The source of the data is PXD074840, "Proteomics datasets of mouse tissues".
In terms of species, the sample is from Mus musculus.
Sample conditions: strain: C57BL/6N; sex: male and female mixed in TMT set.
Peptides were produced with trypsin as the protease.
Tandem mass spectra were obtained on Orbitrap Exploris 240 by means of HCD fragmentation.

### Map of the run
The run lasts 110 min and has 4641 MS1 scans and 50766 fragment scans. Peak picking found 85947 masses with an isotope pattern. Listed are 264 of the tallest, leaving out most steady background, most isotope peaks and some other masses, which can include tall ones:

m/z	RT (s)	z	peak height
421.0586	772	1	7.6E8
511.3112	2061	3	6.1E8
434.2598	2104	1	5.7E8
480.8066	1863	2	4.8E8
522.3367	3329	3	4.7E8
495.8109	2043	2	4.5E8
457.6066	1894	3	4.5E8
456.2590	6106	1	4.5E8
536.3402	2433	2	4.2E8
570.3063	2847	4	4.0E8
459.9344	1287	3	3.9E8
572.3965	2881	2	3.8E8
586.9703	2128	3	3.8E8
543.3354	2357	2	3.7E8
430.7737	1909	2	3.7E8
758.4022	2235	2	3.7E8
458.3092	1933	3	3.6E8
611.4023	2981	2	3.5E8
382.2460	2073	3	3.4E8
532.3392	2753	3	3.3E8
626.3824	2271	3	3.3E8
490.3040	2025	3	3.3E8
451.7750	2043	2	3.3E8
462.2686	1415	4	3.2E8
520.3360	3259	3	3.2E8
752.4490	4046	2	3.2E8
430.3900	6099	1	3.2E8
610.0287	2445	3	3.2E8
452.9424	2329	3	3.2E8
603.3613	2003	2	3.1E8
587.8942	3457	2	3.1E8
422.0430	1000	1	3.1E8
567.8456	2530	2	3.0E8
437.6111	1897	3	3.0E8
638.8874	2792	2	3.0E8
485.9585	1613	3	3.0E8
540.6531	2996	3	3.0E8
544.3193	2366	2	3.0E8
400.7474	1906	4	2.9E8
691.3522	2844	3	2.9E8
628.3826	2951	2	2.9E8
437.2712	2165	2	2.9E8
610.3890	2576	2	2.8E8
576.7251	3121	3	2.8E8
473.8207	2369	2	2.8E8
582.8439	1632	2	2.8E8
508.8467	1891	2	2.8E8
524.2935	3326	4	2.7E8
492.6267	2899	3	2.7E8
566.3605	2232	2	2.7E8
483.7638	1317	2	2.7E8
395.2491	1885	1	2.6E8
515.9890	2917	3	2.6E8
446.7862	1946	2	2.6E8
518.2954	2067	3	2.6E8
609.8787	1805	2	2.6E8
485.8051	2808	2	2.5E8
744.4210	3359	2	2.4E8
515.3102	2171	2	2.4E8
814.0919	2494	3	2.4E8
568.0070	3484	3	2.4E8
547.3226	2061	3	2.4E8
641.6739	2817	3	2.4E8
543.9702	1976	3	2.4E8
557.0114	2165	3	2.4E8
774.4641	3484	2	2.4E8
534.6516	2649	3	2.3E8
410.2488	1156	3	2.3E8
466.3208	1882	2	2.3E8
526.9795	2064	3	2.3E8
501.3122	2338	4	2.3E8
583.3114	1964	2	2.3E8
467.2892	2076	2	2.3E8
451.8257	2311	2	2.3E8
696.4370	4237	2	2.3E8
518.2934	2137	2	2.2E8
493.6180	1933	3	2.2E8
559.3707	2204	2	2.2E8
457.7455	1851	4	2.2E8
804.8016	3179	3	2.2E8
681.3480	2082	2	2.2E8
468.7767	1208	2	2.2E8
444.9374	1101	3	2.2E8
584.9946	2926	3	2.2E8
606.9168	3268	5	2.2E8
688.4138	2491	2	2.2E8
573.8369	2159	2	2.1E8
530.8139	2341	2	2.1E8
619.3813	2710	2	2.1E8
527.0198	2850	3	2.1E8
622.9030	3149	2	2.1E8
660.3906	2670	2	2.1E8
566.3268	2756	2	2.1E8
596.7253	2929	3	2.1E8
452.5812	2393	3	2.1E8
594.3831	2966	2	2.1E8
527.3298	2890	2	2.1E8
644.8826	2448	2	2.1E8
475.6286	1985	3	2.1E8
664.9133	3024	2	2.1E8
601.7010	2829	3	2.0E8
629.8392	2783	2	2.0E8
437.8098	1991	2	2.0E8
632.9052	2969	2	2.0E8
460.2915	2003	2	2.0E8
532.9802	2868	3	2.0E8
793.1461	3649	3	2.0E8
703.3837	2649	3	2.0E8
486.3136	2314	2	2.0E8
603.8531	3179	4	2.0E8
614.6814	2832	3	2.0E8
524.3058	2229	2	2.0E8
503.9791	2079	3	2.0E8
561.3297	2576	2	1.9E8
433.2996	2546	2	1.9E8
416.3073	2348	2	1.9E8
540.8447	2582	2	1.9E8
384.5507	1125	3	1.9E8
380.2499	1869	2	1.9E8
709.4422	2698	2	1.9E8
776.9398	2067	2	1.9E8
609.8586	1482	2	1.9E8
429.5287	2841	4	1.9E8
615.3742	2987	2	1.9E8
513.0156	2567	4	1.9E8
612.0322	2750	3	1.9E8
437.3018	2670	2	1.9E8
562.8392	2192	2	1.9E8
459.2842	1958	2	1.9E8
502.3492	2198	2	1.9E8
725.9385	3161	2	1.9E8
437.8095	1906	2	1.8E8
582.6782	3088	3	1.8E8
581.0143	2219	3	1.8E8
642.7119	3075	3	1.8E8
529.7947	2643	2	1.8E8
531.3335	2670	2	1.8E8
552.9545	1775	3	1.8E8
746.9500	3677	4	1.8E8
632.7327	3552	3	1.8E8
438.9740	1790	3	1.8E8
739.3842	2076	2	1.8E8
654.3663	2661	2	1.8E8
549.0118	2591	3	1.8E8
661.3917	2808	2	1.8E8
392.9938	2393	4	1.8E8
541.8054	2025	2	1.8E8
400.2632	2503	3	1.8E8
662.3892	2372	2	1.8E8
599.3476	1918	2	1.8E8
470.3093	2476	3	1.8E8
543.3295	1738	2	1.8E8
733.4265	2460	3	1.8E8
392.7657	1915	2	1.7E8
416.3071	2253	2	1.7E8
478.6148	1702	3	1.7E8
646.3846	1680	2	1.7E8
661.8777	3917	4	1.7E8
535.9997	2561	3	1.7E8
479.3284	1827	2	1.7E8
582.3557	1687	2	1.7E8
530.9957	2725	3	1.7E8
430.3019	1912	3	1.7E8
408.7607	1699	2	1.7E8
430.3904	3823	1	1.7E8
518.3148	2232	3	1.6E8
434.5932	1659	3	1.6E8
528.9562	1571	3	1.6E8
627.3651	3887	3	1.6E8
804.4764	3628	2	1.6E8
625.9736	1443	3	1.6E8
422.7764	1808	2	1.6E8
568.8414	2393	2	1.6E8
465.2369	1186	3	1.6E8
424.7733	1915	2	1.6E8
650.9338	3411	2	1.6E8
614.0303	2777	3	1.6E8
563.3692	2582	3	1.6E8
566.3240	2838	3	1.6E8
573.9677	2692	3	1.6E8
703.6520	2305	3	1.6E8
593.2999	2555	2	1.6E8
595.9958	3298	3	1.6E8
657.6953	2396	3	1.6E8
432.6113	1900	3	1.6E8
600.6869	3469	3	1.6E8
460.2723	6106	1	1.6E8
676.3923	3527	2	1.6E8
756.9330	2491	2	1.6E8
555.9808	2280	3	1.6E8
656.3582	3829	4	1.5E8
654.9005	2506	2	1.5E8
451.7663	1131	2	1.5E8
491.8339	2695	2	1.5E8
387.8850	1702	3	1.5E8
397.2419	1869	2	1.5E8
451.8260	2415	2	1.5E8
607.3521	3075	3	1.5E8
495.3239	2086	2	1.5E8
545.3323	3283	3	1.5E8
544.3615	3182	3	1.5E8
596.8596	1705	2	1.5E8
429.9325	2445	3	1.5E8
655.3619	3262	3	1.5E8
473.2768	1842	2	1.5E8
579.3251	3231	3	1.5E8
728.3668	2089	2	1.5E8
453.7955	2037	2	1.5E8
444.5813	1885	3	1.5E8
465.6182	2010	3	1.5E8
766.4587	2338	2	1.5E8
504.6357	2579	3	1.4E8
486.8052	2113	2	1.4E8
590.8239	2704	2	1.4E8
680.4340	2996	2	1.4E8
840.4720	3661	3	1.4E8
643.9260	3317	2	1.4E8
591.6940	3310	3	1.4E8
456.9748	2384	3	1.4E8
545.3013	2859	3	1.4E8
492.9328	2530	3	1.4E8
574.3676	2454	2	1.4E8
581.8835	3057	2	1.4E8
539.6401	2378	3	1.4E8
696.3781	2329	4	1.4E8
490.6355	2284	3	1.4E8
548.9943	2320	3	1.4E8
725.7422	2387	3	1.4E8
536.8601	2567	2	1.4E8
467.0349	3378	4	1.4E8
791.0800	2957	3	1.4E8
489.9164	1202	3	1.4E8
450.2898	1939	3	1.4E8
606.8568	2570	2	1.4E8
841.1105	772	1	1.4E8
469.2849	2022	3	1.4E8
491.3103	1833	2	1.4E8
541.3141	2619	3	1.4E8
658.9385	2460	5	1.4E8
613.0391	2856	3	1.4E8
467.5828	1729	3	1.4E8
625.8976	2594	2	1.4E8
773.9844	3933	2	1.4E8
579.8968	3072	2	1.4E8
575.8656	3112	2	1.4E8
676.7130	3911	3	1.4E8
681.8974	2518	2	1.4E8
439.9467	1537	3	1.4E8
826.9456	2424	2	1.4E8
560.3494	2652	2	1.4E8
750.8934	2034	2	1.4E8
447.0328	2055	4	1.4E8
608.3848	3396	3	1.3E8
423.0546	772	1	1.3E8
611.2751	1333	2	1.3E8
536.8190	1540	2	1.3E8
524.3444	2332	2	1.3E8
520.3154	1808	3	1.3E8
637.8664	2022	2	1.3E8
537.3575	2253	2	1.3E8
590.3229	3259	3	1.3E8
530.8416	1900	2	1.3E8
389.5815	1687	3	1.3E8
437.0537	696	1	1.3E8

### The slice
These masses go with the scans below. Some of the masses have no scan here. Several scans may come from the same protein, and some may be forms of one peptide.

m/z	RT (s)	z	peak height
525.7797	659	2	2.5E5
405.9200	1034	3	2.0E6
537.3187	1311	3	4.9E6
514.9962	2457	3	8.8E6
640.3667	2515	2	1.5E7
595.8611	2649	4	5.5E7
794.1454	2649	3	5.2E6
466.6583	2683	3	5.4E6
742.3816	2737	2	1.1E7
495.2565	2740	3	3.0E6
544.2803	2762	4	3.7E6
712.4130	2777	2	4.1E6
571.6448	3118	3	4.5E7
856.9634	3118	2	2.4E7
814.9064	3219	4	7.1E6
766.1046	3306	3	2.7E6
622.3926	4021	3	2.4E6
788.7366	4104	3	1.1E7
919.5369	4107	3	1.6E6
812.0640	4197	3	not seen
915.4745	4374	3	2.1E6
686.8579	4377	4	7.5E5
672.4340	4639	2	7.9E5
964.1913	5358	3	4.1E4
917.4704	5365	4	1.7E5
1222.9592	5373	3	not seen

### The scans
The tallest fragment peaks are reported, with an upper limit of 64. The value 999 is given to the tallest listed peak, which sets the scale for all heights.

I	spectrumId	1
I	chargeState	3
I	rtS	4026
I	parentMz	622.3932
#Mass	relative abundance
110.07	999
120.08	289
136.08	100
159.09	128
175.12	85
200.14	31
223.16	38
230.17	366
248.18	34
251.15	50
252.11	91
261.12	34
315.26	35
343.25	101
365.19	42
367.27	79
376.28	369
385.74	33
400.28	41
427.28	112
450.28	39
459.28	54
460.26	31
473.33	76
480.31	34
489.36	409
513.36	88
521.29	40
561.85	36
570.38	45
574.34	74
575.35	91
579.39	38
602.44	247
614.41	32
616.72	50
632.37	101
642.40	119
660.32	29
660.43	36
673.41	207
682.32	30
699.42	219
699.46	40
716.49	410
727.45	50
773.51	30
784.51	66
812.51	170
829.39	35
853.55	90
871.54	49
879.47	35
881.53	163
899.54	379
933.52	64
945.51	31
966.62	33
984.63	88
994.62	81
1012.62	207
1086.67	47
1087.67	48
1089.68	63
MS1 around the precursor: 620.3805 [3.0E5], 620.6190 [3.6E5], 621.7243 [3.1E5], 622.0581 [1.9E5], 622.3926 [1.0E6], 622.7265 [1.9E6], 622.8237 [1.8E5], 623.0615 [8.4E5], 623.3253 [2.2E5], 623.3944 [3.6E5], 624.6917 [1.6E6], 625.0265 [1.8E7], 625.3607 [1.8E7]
Peptide matches:
- [+229.1629]-LGIEGLSLHNILK[+229.1629] - 99%
Identified fragments:
y1 376.28
y2 489.36
y3 602.44
y4 716.49
y5 853.55
y5++ 427.28
y6 966.62
b1 343.25
b2 400.28
b3 513.36
b4 642.40
b5 699.42
b6 812.51
b7 899.54
b8 1012.62
b9++ 575.35
b10++ 632.37
y4-NH3 699.46
b7-H2O 881.53
b8-H2O 994.62
a1 315.26
a4 614.41
a6 784.51
a7 871.54
a8 984.63
precursor-NH3+++ 616.72
LH-CO internal 223.16
LH internal 251.15
HN internal 252.11
LHN internal 365.19
imm H 110.07
cleaved tag 230.17

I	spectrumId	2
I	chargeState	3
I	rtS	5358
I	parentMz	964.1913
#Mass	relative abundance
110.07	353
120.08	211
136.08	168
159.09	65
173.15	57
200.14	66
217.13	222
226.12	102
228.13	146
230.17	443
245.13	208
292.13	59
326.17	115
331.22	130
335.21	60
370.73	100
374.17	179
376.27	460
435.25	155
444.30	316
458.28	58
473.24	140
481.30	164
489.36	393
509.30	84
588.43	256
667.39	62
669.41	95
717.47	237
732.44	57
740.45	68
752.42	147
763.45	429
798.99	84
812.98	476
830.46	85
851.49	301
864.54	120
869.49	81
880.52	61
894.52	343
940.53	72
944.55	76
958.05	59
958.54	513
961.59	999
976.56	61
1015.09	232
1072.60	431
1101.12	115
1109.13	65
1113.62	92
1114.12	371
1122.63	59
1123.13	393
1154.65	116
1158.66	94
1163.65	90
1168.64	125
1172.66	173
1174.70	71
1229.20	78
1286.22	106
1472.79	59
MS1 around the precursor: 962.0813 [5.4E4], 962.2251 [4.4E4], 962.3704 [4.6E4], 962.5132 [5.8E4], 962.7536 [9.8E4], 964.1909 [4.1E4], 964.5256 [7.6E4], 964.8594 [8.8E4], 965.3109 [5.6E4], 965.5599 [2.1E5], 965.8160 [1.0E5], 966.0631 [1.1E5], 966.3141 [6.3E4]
Peptide matches:
- [+229.1629]-EVFFVPLDYFLHPQVYYQK[+229.1629] - 90%
Identified fragments:
y1 376.27
y3 667.39
y4 830.46
y7 1154.65
b2 458.28
b4 752.42
b5 851.49
a1 331.22
imm H 110.07
imm F 120.08
imm Y 136.08
cleaved tag 230.17

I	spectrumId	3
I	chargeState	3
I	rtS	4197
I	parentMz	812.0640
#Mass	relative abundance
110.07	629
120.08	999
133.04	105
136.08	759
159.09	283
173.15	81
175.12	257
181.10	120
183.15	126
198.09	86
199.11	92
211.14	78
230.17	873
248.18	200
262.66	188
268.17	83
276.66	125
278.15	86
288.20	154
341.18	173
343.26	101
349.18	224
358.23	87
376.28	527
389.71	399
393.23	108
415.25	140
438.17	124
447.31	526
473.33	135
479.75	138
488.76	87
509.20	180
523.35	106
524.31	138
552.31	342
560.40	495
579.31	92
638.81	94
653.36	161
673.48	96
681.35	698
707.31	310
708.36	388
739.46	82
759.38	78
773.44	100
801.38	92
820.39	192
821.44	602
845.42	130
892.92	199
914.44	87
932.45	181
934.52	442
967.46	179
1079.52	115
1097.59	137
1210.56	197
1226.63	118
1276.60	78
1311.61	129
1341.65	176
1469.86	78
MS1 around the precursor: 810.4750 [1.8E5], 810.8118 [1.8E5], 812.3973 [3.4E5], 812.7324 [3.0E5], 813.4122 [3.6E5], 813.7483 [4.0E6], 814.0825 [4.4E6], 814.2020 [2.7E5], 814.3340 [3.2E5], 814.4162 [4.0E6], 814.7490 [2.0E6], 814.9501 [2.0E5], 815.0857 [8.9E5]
Peptide matches:
- [+229.1629]-QGHEPPTFTGWFLGWDSSR - 99%
Identified fragments:
y1 175.12
y3 349.18
y6 707.31
y7 820.39
y8 967.46
y10 1210.56
y11 1311.61
b1 358.23
b2 415.25
b3 552.31
b3++ 276.66
b4 681.35
b4++ 341.18
b5++ 389.71
b7++ 488.76
b7-H2O++ 479.75
a3 524.31
a4 653.36
imm H 110.07
imm F 120.08
imm W 159.09
cleaved tag 230.17

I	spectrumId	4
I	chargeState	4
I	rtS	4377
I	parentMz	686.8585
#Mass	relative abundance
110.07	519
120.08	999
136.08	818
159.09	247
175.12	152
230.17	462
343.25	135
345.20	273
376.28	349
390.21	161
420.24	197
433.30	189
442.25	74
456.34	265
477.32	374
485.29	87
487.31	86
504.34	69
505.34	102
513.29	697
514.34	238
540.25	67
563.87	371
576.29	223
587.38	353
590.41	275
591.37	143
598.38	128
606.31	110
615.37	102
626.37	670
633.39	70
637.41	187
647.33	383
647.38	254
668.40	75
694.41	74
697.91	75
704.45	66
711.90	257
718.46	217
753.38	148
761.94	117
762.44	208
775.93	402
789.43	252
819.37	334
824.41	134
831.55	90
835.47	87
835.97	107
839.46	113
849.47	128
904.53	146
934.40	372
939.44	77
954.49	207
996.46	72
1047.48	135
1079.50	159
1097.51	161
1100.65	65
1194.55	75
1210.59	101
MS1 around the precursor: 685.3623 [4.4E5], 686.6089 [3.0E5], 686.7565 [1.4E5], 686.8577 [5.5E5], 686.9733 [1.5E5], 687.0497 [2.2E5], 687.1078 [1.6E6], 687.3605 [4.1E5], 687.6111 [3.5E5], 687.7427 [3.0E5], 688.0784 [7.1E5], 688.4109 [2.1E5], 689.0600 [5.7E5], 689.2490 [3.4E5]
Peptide matches:
- [+229.1629]-DPAIYFK[+229.1629]EQFLDGDAWTNR - 99%
Identified fragments:
y1 175.12
y3 390.21
y4 576.29
y5 647.33
y7 819.37
y8 934.40
y9 1047.48
y10 1194.55
b1 345.20
b2 442.25
b3 513.29
b4 626.37
b5 789.43
b7++ 647.38
b8++ 711.90
b9++ 775.93
b10++ 849.47
a3 485.29
a4 598.38
K[+229.1629]E internal 487.31
FK[+229.1629] internal 505.34
K[+229.1629]EQ internal 615.37
YFK[+229.1629] internal 668.40
FK[+229.1629]EQ internal 762.44
imm F 120.08
imm Y 136.08
imm W 159.09
cleaved tag 230.17

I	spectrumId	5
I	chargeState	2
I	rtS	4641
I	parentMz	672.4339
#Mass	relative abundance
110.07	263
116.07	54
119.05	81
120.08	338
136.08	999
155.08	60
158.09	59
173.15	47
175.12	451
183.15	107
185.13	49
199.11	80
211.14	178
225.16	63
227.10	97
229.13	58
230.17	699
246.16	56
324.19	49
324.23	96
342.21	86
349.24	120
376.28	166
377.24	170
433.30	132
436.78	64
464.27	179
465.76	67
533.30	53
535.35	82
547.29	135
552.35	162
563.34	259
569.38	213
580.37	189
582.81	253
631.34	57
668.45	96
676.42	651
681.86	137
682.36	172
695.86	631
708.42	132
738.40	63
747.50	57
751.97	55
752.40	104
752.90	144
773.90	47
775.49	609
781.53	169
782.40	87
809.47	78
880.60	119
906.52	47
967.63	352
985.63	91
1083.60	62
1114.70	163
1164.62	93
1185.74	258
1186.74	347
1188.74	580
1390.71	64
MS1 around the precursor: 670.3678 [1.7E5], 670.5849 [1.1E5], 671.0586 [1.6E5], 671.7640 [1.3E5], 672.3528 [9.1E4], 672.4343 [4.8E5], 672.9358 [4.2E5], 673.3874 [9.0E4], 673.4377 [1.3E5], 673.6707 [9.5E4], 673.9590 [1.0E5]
Peptide matches:
- [+229.1629]-FSVLVPLLAR - 99%
Identified fragments:
y1 175.12
y2 246.16
y5 569.38
y6 668.45
y7 781.53
y8 880.60
y9 967.63
b1 377.24
b2 464.27
b3 563.34
b4 676.42
b5 775.49
b7 985.63
y1-NH3 158.09
y2-NH3 229.13
y3-NH3 342.21
y5-NH3 552.35
a1 349.24
a3 535.35
a5 747.50
PLL internal 324.23
imm F 120.08
cleaved tag 230.17

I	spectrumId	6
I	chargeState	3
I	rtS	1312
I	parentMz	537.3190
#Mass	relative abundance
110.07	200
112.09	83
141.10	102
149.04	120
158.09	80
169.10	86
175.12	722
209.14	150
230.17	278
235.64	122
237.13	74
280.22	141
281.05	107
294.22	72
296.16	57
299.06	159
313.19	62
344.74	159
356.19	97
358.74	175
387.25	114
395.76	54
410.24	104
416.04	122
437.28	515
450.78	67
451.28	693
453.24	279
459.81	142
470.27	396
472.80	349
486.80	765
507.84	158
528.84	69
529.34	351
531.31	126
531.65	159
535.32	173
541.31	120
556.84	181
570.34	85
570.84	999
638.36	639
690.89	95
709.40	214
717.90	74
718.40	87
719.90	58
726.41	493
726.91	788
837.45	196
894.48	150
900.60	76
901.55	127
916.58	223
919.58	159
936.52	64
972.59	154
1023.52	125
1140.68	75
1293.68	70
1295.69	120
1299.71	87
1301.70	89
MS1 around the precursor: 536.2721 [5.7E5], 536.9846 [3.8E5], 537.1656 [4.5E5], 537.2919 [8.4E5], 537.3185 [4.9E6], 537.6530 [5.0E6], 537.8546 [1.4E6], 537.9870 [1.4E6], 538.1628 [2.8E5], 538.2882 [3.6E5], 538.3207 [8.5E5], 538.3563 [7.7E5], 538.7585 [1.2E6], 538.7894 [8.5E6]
Peptide matches:
- [+229.1629]-K[+229.1629]EGQAPAPPTR - 99%
Identified fragments:
y1 175.12
y4 470.27
y4++ 235.64
y5 541.31
y6 638.36
y7 709.40
y9 894.48
y10 1023.52
b1++ 294.22
b2++ 358.74
b3++ 387.25
b4 901.55
b4++ 451.28
b5 972.59
b5++ 486.80
b6++ 535.32
b7 1140.68
b7++ 570.84
y1-NH3 158.09
y3-NH3 356.19
y4-NH3 453.24
precursor-H2O+++ 531.31
precursor-NH3+++ 531.65
AP-CO internal 141.10
AP internal 169.10
PPT internal 296.16
imm R-NH3 112.09
cleaved tag 230.17

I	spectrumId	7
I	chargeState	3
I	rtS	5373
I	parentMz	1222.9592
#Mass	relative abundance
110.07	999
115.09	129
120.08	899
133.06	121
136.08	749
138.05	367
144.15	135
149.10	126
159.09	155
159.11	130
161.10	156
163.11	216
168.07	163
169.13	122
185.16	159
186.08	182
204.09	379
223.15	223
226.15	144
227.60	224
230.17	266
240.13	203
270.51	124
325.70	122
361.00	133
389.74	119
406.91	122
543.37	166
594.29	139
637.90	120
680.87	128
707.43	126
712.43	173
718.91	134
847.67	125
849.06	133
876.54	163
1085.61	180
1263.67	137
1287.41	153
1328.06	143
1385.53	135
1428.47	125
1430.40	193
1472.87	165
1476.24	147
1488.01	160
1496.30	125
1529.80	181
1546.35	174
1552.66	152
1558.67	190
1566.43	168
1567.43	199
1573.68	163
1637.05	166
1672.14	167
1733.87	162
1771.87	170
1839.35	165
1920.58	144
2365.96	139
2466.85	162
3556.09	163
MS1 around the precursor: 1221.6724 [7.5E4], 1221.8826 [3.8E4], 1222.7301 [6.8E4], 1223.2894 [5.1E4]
Peptide matches:
- [+229.1629]-VTLVAEENPFSMGMLLSEEC[+57.0215]FILDHGAAK[+229.1629] - 60%
- something unlisted - 40%
Identified fragments:
y5 712.43
y10++ 680.87
b3 543.37
b8 1085.61
b12-H2O 1529.80
imm H 110.07
imm F 120.08
cleaved tag 230.17

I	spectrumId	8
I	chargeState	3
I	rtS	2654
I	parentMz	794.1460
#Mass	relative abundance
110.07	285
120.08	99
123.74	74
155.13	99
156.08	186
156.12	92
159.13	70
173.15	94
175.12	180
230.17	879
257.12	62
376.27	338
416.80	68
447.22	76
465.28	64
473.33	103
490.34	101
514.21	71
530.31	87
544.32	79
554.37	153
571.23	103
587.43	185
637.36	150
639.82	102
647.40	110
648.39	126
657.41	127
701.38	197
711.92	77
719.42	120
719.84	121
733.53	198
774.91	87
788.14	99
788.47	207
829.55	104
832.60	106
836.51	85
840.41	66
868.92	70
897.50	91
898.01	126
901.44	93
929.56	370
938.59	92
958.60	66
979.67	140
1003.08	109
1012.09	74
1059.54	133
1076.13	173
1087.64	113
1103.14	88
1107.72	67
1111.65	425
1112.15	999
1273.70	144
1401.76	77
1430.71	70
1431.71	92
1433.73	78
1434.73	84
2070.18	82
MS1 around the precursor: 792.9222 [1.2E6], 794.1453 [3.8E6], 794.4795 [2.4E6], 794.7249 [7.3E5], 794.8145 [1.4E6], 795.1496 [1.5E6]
Peptide matches:
- [+229.1629]-K[+229.1629]LEEEGEQFVK[+229.1629]K[+229.1629] - 99%
Identified fragments:
y1 376.27
y2 733.53
y3 832.60
y3++ 416.80
y4 979.67
y4++ 490.34
y5 1107.72
y5++ 554.37
y7++ 647.40
y8++ 711.92
y11++ 897.50
b1 587.43
b3 829.55
b4 958.60
b5 1087.64
b5++ 544.32
b7 1273.70
b7++ 637.36
b8 1401.76
b8++ 701.38
b9++ 774.91
b11++ 1003.08
precursor-H2O+++ 788.14
precursor-NH3+++ 788.47
imm F 120.08
cleaved tag 230.17
y11++ isotope 898.01

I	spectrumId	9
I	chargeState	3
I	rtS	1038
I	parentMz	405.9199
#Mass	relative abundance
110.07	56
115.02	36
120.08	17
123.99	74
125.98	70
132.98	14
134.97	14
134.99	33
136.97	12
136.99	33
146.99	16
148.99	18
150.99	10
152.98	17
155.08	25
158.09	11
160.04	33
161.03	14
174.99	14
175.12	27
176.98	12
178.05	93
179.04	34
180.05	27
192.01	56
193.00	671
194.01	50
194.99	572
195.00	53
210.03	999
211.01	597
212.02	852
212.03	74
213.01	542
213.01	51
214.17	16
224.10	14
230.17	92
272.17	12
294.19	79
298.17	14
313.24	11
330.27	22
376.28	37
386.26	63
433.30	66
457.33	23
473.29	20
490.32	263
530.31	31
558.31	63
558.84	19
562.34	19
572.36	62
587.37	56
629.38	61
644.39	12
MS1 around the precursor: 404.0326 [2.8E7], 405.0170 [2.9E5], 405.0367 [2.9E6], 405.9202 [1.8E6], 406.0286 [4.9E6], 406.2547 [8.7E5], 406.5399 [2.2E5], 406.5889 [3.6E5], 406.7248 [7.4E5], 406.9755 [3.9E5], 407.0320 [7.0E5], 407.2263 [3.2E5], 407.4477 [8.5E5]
Peptide matches:
- VK[+229.1629]DGPGGK[+229.1629] - 90%
Identified fragments:
y1 376.28
y2 433.30
y3 490.32
y4 587.37
y4++ 294.19
y5 644.39
y7++ 558.84
b2 457.33
b3 572.36
b4 629.38
y3-NH3 473.29
cleaved tag 230.17

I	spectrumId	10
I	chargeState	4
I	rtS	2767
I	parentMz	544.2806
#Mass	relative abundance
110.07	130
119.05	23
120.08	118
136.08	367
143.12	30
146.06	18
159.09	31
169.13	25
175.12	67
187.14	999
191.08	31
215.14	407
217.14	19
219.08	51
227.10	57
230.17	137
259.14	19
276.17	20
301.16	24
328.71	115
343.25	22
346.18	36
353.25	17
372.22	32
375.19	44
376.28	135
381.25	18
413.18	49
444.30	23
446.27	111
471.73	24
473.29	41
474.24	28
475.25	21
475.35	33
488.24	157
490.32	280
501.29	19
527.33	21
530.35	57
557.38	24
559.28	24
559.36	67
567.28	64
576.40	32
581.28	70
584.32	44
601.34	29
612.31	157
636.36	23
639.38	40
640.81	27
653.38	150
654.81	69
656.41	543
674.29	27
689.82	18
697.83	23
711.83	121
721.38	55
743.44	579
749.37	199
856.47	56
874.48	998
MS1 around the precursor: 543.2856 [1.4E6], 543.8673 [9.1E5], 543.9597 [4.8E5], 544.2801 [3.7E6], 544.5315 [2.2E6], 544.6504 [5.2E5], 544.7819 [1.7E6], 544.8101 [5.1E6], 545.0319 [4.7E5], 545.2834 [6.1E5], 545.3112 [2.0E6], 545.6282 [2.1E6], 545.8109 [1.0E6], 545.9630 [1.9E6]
Peptide matches:
- [+229.1629]-MNHHPEWFNVYNK[+229.1629] - 99%
Identified fragments:
y1 376.28
y2 490.32
y3 653.38
b2 475.25
b3 612.31
b4 749.37
b4++ 375.19
b6++ 488.24
b7++ 581.28
b8++ 654.81
b9++ 711.83
y2-NH3 473.29
y3-NH3 636.36
a3 584.32
a4 721.38
PEW internal 413.18
PEWFN internal 674.29
imm H 110.07
imm F 120.08
imm Y 136.08
imm W 159.09
cleaved tag 230.17

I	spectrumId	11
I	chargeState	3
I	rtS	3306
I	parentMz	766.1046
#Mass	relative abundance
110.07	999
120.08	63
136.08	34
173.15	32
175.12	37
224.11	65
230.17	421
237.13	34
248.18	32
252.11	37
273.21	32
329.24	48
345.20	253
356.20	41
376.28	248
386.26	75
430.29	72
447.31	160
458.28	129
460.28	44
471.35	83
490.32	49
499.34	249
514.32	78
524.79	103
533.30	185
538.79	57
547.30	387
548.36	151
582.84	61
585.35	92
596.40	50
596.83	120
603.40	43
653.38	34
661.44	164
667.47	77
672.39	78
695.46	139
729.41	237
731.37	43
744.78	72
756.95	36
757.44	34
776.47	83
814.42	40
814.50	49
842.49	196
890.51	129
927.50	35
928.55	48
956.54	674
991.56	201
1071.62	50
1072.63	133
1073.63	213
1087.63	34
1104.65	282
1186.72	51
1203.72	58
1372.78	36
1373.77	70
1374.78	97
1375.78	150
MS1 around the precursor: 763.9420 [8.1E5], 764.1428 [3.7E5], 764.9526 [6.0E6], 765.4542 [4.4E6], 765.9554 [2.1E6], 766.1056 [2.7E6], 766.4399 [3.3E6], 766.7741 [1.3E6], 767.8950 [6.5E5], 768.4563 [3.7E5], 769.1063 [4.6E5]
Peptide matches:
- [+229.1629]-AGGVASGLNHVLTNDLTAK[+229.1629] - 99%
Identified fragments:
y1 376.28
y2 447.31
y3 548.36
y4 661.44
y5 776.47
y6 890.51
y7 991.56
y8 1104.65
y9 1203.72
b4 514.32
b5 585.35
b6 672.39
b7 729.41
b8 842.49
b9 956.54
b10++ 547.30
b11++ 596.83
b12++ 653.38
y2-NH3 430.29
y8-NH3 1087.63
b10-NH3++ 538.79
a1 273.21
a8 814.50
a9 928.55
NH-CO internal 224.11
HV internal 237.13
NH internal 252.11
imm H 110.07
cleaved tag 230.17

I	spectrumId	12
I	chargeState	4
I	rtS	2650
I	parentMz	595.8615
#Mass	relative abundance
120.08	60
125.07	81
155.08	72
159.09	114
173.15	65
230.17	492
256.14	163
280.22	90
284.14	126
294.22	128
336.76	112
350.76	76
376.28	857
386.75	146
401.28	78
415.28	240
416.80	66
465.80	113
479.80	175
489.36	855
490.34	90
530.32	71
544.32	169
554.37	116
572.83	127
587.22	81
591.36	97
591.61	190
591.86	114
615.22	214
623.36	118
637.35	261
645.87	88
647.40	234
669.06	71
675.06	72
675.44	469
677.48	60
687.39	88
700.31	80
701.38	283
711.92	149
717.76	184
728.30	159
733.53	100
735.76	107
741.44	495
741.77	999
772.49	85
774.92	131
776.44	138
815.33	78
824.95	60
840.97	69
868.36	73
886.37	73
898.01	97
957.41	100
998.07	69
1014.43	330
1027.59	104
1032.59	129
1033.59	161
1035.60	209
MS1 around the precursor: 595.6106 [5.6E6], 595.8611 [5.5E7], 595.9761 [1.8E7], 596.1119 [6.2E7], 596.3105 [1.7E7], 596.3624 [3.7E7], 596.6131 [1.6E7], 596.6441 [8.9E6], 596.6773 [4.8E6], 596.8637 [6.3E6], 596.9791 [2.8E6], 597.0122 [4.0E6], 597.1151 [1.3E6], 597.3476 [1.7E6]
The same neutral mass as scan 8, in a different charge state and at about the same time. Shared peaks include that scan's b9++, y1, y2, y3++, y4++, y5++, y7++ and y8++.
Peptide matches:
- [+229.1629]-K[+229.1629]LEEEGEQFVK[+229.1629]K[+229.1629] - 99%
Identified fragments:
y1 376.28
y2 733.53
y3++ 416.80
y4++ 490.34
y5++ 554.37
y7++ 647.40
y8++ 711.92
y9++ 776.44
y10++ 840.97
b1++ 294.22
b2++ 350.76
b3++ 415.28
b4++ 479.80
b5++ 544.32
b6++ 572.83
b7++ 637.35
b8++ 701.38
b9++ 774.92
b11+++ 669.06
precursor-H2O++++ 591.36
precursor-NH3++++ 591.61
imm F 120.08
cleaved tag 230.17
precursor-NH3++++ isotope 591.86

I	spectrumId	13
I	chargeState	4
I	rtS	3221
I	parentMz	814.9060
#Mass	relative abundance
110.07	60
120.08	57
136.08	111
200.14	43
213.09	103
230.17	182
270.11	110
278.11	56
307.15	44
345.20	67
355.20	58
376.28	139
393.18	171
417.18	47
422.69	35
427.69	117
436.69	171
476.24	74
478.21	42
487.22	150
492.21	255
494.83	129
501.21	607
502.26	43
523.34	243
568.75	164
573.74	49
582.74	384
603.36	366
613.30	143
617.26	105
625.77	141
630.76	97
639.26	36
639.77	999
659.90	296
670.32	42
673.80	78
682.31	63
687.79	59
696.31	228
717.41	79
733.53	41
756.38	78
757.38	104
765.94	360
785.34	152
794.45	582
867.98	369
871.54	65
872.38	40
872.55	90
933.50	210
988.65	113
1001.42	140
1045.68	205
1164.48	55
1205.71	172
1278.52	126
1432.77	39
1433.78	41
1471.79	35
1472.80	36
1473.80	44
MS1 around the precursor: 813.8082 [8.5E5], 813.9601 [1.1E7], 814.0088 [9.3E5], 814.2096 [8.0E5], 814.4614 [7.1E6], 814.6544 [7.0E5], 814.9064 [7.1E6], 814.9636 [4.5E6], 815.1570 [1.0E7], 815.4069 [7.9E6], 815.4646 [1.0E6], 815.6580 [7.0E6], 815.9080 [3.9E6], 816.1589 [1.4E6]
Peptide matches:
- [+229.1629]-DMHGDSEYNIMFGPDIC[+57.0215]GPGTK[+229.1629]K[+229.1629] - 99%
Identified fragments:
y1 376.28
y2 733.53
y5 988.65
y5++ 494.83
y6 1045.68
y6++ 523.34
y7 1205.71
y7++ 603.36
y8++ 659.90
y9++ 717.41
y10++ 765.94
y11++ 794.45
y12++ 867.98
y13++ 933.50
b1 345.20
b2 476.24
b3 613.30
b3++ 307.15
b4 670.32
b5 785.34
b5++ 393.18
b6 872.38
b6++ 436.69
b7 1001.42
b7++ 501.21
b8 1164.48
b8++ 582.74
b9 1278.52
b9++ 639.77
b10++ 696.31
b6-H2O++ 427.69
b7-H2O++ 492.21
b8-H2O++ 573.74
b9-H2O++ 630.76
b10-NH3++ 687.79
PD internal 213.09
GPD internal 270.11
YN internal 278.11
FGPD internal 417.18
imm H 110.07
imm F 120.08
imm Y 136.08
cleaved tag 230.17

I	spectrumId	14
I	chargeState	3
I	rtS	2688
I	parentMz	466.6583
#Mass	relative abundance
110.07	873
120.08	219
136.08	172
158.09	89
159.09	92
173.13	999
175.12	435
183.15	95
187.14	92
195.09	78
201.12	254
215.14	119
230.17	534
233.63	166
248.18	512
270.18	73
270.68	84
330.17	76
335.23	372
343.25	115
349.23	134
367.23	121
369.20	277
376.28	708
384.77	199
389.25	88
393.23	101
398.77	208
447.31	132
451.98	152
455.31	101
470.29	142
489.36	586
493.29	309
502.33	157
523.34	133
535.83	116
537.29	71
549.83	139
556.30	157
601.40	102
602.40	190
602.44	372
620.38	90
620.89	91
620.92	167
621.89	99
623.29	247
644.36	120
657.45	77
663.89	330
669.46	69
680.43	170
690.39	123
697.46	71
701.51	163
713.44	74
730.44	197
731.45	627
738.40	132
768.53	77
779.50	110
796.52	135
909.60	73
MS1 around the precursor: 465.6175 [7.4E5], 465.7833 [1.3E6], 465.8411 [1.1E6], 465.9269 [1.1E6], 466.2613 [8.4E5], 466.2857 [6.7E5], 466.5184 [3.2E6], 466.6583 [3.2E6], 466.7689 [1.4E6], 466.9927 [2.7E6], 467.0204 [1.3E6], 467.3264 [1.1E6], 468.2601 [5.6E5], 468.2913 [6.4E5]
Peptide matches:
- [+229.1629]-RTPIVIIK[+229.1629] - 99%
Identified fragments:
y1 376.28
y2 489.36
y3 602.44
y4 701.51
b4 697.46
b4++ 349.23
b5 796.52
b5++ 398.77
b6 909.60
b6++ 455.31
b2-NH3 470.29
b4-NH3 680.43
b5-NH3 779.50
a4 669.46
a5 768.53
cleaved tag 230.17

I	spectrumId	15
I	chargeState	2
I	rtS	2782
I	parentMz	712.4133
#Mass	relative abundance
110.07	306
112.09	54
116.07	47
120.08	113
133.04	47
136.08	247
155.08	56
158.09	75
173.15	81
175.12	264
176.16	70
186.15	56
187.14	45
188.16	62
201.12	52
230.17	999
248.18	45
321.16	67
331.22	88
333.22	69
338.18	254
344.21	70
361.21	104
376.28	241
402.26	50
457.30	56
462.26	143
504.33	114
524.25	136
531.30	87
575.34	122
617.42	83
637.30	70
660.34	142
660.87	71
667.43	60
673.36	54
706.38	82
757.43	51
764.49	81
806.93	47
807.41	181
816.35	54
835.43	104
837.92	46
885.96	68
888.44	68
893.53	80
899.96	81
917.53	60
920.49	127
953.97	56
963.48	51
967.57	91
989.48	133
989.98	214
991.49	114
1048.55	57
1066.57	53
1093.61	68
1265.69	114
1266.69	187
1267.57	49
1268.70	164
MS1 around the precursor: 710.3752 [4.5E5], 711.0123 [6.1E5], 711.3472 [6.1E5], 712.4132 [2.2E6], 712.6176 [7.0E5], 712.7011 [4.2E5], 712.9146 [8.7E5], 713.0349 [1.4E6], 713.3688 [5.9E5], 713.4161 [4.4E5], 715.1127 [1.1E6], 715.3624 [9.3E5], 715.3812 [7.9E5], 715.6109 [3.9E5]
Peptide matches:
- [+229.1629]-TAEEFLQK[+229.1629] - 99%
Identified fragments:
y1 376.28
y2 504.33
y3 617.42
y4 764.49
y5 893.53
y7 1093.61
b1 331.22
b2 402.26
b3 531.30
b4 660.34
b5 807.41
b6 920.49
b7 1048.55
imm F 120.08
cleaved tag 230.17

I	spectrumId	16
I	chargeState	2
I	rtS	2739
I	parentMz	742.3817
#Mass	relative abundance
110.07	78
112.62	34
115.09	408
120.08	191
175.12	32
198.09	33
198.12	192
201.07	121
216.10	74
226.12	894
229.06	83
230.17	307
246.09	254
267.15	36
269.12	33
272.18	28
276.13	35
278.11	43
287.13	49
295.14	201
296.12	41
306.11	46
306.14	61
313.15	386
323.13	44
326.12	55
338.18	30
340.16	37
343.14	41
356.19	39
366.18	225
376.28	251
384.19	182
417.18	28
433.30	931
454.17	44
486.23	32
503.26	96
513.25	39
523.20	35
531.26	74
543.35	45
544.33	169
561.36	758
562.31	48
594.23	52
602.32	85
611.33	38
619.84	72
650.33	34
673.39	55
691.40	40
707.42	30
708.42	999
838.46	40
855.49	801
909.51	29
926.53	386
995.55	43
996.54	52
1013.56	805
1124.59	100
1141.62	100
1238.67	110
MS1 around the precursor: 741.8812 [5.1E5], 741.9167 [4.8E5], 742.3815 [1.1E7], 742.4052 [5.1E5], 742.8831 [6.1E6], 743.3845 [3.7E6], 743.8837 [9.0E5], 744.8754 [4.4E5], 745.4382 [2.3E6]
Peptide matches:
- MNPQSAFFQGK[+229.1629] - 99%
Identified fragments:
y1 376.28
y2 433.30
y3 561.36
y4 708.42
y5 855.49
y6 926.53
y7 1013.56
y8 1141.62
y9 1238.67
y9++ 619.84
b2 246.09
b3 343.14
y3-H2O 543.35
y3-NH3 544.33
y4-NH3 691.40
y5-NH3 838.46
y6-NH3 909.51
y7-H2O 995.55
y7-NH3 996.54
y8-NH3 1124.59
y8-H2O++ 562.31
y9-NH3++ 611.33
b2-NH3 229.06
b3-NH3 326.12
b4-NH3 454.17
QS-H2O internal 198.09
PQ-CO internal 198.12
QS internal 216.10
PQ internal 226.12
QSA-H2O internal 269.12
FQ internal 276.13
QSA internal 287.13
PQS-H2O internal 295.14
SAF internal 306.14
PQS internal 313.15
NPQ internal 340.16
PQSA internal 384.19
PQSAF internal 531.26
imm F 120.08
cleaved tag 230.17

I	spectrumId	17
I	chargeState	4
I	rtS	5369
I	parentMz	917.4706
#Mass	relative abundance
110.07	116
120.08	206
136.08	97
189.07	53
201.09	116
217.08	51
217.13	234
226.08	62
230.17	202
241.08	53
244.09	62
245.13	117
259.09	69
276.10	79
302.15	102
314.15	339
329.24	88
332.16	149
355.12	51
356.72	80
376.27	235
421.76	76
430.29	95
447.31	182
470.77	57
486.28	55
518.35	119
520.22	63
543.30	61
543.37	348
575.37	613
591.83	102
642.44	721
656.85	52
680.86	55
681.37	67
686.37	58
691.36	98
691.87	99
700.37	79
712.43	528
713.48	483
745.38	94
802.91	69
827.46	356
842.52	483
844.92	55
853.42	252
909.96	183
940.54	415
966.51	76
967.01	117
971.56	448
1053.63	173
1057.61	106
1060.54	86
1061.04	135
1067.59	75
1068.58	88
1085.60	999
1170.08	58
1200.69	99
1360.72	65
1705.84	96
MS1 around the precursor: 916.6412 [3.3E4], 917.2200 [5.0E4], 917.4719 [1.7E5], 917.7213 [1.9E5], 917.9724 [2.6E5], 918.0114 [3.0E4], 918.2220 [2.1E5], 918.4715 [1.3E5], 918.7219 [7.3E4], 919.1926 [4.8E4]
Peptide matches:
- [+229.1629]-VTLVAEENPFSMGMLLSEEC[+57.0215]FILDHGAAK[+229.1629] - 99%
Identified fragments:
y1 376.27
y2 447.31
y3 518.35
y4 575.37
y5 712.43
y5++ 356.72
y6 827.46
y7 940.54
y7++ 470.77
y8 1053.63
y9 1200.69
y10 1360.72
y10++ 680.86
y11++ 745.38
y13 1705.84
y13++ 853.42
y14++ 909.96
y15++ 966.51
y17++ 1060.54
b1 329.24
b2 430.29
b3 543.37
b4 642.44
b5 713.48
b6 842.52
b7 971.56
b8 1085.60
b8-H2O 1067.59
b8-NH3 1068.58
a8 1057.61
MG internal 189.07
AE internal 201.09
SE internal 217.08
PF-CO internal 217.13
EN-H2O internal 226.08
EE-H2O internal 241.08
EN internal 244.09
PF internal 245.13
EE internal 259.09
SMG internal 276.10
GML internal 302.15
PFS-H2O internal 314.15
PFS internal 332.16
PFSMG internal 520.22
imm H 110.07
imm F 120.08
cleaved tag 230.17
y10++ isotope 681.37
y15++ isotope 967.01
y17++ isotope 1061.04

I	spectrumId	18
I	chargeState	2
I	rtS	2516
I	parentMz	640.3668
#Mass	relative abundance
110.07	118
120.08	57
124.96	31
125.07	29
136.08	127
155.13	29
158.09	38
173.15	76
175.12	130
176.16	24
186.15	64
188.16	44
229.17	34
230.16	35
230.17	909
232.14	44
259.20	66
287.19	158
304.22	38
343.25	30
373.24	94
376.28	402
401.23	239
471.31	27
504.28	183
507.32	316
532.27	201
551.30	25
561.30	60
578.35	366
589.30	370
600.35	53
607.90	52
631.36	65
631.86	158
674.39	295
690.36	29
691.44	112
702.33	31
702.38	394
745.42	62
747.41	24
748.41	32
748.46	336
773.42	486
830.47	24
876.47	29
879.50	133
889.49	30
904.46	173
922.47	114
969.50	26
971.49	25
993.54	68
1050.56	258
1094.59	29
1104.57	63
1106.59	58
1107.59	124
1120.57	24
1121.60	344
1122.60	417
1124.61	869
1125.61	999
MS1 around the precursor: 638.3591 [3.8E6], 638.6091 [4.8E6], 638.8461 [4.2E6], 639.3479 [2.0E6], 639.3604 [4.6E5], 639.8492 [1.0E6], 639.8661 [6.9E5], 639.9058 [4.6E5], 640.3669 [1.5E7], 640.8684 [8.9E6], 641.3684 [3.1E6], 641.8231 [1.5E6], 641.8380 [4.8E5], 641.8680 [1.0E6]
Peptide matches:
- [+229.1629]-GNMGLAMK[+229.1629] - 99%
Identified fragments:
y1 376.28
y2 507.32
y3 578.35
y4 691.44
y5 748.46
y6 879.50
y7 993.54
b1 287.19
b2 401.23
b3 532.27
b4 589.30
b5 702.38
b6 773.42
b7 904.46
a1 259.20
a2 373.24
a3 504.28
a4 561.30
a5 674.39
a6 745.42
a7 876.47
precursor-H2O++ 631.36
precursor-NH3++ 631.86
cleaved tag 230.17

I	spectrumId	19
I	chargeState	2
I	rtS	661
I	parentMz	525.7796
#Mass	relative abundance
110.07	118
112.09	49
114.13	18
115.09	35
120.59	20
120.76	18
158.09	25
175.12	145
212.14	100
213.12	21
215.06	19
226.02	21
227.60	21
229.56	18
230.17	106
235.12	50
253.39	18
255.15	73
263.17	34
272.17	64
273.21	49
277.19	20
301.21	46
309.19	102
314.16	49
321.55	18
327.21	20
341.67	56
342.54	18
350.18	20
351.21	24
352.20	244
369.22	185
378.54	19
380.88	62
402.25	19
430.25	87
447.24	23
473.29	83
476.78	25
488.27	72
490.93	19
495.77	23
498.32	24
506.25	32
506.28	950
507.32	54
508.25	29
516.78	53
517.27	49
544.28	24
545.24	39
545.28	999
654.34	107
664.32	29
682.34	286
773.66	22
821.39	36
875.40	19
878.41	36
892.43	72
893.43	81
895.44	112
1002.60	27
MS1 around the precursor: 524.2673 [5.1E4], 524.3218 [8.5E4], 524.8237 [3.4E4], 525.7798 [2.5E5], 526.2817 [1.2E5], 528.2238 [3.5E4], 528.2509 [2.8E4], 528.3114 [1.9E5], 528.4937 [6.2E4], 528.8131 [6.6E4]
Peptide matches:
- [+229.1629]-AEDHPPR - 99%
Identified fragments:
y1 175.12
y2 272.17
y3 369.22
y4 506.28
b1 301.21
b2 430.25
b3 545.28
b4 682.34
b4++ 341.67
y1-NH3 158.09
y2-NH3 255.15
y3-H2O 351.21
y3-NH3 352.20
y4-H2O 488.27
b4-H2O 664.32
a1 273.21
a2 402.25
a4 654.34
precursor-H2O++ 516.78
precursor-NH3++ 517.27
HP internal 235.12
imm H 110.07
imm R-NH3 112.09
cleaved tag 230.17

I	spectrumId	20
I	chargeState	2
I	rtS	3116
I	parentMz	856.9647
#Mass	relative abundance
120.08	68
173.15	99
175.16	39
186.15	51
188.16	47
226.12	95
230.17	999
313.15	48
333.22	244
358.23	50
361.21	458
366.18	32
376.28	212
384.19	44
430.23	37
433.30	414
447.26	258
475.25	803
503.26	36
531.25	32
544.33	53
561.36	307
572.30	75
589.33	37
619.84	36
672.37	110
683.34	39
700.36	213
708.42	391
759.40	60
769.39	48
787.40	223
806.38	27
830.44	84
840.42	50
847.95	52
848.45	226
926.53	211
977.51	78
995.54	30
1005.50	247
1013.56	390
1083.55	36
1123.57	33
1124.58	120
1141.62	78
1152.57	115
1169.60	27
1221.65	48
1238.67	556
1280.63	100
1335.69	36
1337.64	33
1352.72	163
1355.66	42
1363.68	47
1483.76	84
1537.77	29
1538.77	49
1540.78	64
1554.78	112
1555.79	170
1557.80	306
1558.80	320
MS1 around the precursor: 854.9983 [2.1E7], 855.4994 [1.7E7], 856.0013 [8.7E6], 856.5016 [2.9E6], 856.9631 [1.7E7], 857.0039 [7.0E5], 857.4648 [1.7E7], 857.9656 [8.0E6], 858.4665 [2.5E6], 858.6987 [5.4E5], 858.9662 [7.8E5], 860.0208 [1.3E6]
Compared with scan 16, the neutral mass is about 229.17 Da heavier. Shared peaks include scan 16's y2, y3, y4, y6, y7, y8, y9 and y9++. Moved by the same mass: that scan's b2 to 475.25, b3 to 572.30.
Peptide matches:
- [+229.1629]-MNPQSAFFQGK[+229.1629] - 99%
Identified fragments:
y1 376.28
y2 433.30
y3 561.36
y4 708.42
y6 926.53
y7 1013.56
y8 1141.62
y9 1238.67
y9++ 619.84
y10 1352.72
b1 361.21
b2 475.25
b3 572.30
b4 700.36
b5 787.40
b7 1005.50
b8 1152.57
b9 1280.63
b10 1337.64
y3-NH3 544.33
y7-H2O 995.54
y9-NH3 1221.65
y10-NH3 1335.69
b4-NH3 683.34
b5-H2O 769.39
b6-H2O 840.42
a1 333.22
a2 447.26
a4 672.37
a5 759.40
a7 977.51
a8 1124.58
precursor-H2O++ 847.95
precursor-NH3++ 848.45
PQ internal 226.12
PQS internal 313.15
PQSA internal 384.19
PQSAF internal 531.25
imm F 120.08
cleaved tag 230.17

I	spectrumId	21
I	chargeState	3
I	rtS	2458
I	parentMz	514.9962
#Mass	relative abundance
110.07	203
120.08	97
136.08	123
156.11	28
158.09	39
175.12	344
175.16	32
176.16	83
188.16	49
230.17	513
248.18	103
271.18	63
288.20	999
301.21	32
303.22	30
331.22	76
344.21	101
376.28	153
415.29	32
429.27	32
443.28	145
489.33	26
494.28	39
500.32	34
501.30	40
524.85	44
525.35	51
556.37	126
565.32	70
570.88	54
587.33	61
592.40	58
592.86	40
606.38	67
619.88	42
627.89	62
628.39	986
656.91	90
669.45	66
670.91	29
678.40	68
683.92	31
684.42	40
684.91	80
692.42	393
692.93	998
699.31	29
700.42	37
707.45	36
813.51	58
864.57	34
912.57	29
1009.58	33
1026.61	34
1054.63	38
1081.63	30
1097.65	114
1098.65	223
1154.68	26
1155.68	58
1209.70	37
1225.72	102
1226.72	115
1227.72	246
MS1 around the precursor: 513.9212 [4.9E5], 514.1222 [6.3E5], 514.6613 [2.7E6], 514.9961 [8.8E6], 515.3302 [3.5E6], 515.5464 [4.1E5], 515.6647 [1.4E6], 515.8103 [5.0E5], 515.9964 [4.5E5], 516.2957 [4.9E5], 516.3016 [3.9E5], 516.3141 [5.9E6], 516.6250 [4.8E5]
Peptide matches:
- [+229.1629]-NVLINK[+229.1629]DIR - 99%
Identified fragments:
y1 175.12
y2 288.20
b1 344.21
b2 443.28
b3 556.37
b4 669.45
b6++ 570.88
b7++ 628.39
y1-NH3 158.09
y2-NH3 271.18
b7-NH3++ 619.88
a2 415.29
NK[+229.1629]D internal 587.33
INK[+229.1629]D internal 700.42
cleaved tag 230.17

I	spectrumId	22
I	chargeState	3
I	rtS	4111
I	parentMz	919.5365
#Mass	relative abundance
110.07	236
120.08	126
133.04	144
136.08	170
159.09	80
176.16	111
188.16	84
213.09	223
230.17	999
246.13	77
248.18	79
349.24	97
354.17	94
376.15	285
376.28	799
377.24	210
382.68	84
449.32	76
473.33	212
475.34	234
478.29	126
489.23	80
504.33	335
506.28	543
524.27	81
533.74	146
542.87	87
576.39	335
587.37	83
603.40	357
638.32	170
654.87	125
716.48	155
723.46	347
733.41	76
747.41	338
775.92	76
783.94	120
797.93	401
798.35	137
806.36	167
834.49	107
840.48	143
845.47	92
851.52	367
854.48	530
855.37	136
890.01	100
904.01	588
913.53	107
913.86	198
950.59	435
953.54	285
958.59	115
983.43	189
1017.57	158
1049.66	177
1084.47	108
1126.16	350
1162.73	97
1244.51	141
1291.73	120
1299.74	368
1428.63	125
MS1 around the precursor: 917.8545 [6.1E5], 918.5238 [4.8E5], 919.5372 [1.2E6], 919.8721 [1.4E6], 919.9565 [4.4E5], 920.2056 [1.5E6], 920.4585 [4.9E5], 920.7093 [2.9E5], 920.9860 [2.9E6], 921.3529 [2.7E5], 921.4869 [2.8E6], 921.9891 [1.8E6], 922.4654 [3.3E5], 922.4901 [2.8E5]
Peptide matches:
- [+229.1629]-FEPFSNK[+229.1629]GQTLVVQFTVK[+229.1629] - 99%
Identified fragments:
y1 376.28
y2 475.34
y3 576.39
y4 723.46
y5 851.52
y6 950.59
y7 1049.66
y8 1162.73
y16++ 1126.16
b1 377.24
b2 506.28
b7++ 654.87
b9++ 747.41
b10++ 797.93
b11++ 854.48
b12++ 904.01
b13++ 953.54
b14++ 1017.57
y5-NH3 834.49
b11-H2O++ 845.47
a1 349.24
a2 478.29
precursor-H2O+++ 913.53
precursor-NH3+++ 913.86
imm F 120.08
cleaved tag 230.17

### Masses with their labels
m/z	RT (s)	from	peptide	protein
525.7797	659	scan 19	[+229.1629]-AEDHPPR	Scin
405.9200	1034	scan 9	VK[+229.1629]DGPGGK[+229.1629]	Scp2
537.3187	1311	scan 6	[+229.1629]-K[+229.1629]EGQAPAPPTR	Scin
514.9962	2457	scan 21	[+229.1629]-NVLINK[+229.1629]DIR	Calr
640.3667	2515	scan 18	[+229.1629]-GNMGLAMK[+229.1629]	Scp2
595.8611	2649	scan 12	[+229.1629]-K[+229.1629]LEEEGEQFVK[+229.1629]K[+229.1629]	Scp2
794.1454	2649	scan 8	[+229.1629]-K[+229.1629]LEEEGEQFVK[+229.1629]K[+229.1629]	Scp2
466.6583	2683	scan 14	[+229.1629]-RTPIVIIK[+229.1629]	Scin
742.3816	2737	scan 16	MNPQSAFFQGK[+229.1629]	Scp2
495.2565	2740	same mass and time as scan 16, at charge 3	MNPQSAFFQGK[+229.1629]	Scp2
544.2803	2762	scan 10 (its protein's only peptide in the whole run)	[+229.1629]-MNHHPEWFNVYNK[+229.1629]	Pcbd2 (rests on one peptide)
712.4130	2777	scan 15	[+229.1629]-TAEEFLQK[+229.1629]	Scin
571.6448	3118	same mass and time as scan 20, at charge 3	[+229.1629]-MNPQSAFFQGK[+229.1629]	Scp2
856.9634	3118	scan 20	[+229.1629]-MNPQSAFFQGK[+229.1629]	Scp2
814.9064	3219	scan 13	[+229.1629]-DMHGDSEYNIMFGPDIC[+57.0215]GPGTK[+229.1629]K[+229.1629]	Calr
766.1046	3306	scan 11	[+229.1629]-AGGVASGLNHVLTNDLTAK[+229.1629]	Scin
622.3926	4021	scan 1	[+229.1629]-LGIEGLSLHNILK[+229.1629]	Uggt1
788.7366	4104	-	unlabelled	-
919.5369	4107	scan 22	[+229.1629]-FEPFSNK[+229.1629]GQTLVVQFTVK[+229.1629]	Calr
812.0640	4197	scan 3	[+229.1629]-QGHEPPTFTGWFLGWDSSR	Scin
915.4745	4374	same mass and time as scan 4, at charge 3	[+229.1629]-DPAIYFK[+229.1629]EQFLDGDAWTNR	Calr
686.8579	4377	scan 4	[+229.1629]-DPAIYFK[+229.1629]EQFLDGDAWTNR	Calr
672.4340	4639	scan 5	[+229.1629]-FSVLVPLLAR	Nudt7
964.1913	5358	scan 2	[+229.1629]-EVFFVPLDYFLHPQVYYQK[+229.1629]	Nudt7
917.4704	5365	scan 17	[+229.1629]-VTLVAEENPFSMGMLLSEEC[+57.0215]FILDHGAAK[+229.1629]	Scin
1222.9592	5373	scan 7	[+229.1629]-VTLVAEENPFSMGMLLSEEC[+57.0215]FILDHGAAK[+229.1629] (uncertain)	Scin, if the peptide is right

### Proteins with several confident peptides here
- Scans 2 and 5: 2 peptides of Peroxisomal coenzyme A diphosphatase NUDT7 (Nudt7, Q99P30). These scans cover residues 40-49 and 143-161 of its 236 residues.
- Scans 3, 6, 11, 14, 15, 17 and 19: 7 peptides of Scinderin (Scin, Q60604). These scans cover residues 119-137, 263-291, 312-319, 501-511, 609-615 and 688-714 of its 715 residues. Scan 7 may belong here too.
- Scans 4, 13, 21 and 22: 4 peptides of Calreticulin (Calr, P14211). These scans cover residues 18-36, 81-98, 121-143 and 154-162 of its 416 residues.
- Scans 8, 9, 12, 16, 18 and 20: 4 peptides of Sterol carrier protein 2 (Scp2, P32020). These scans cover residues 443-454, 463-470, 512-522 and 527-534 of its 547 residues.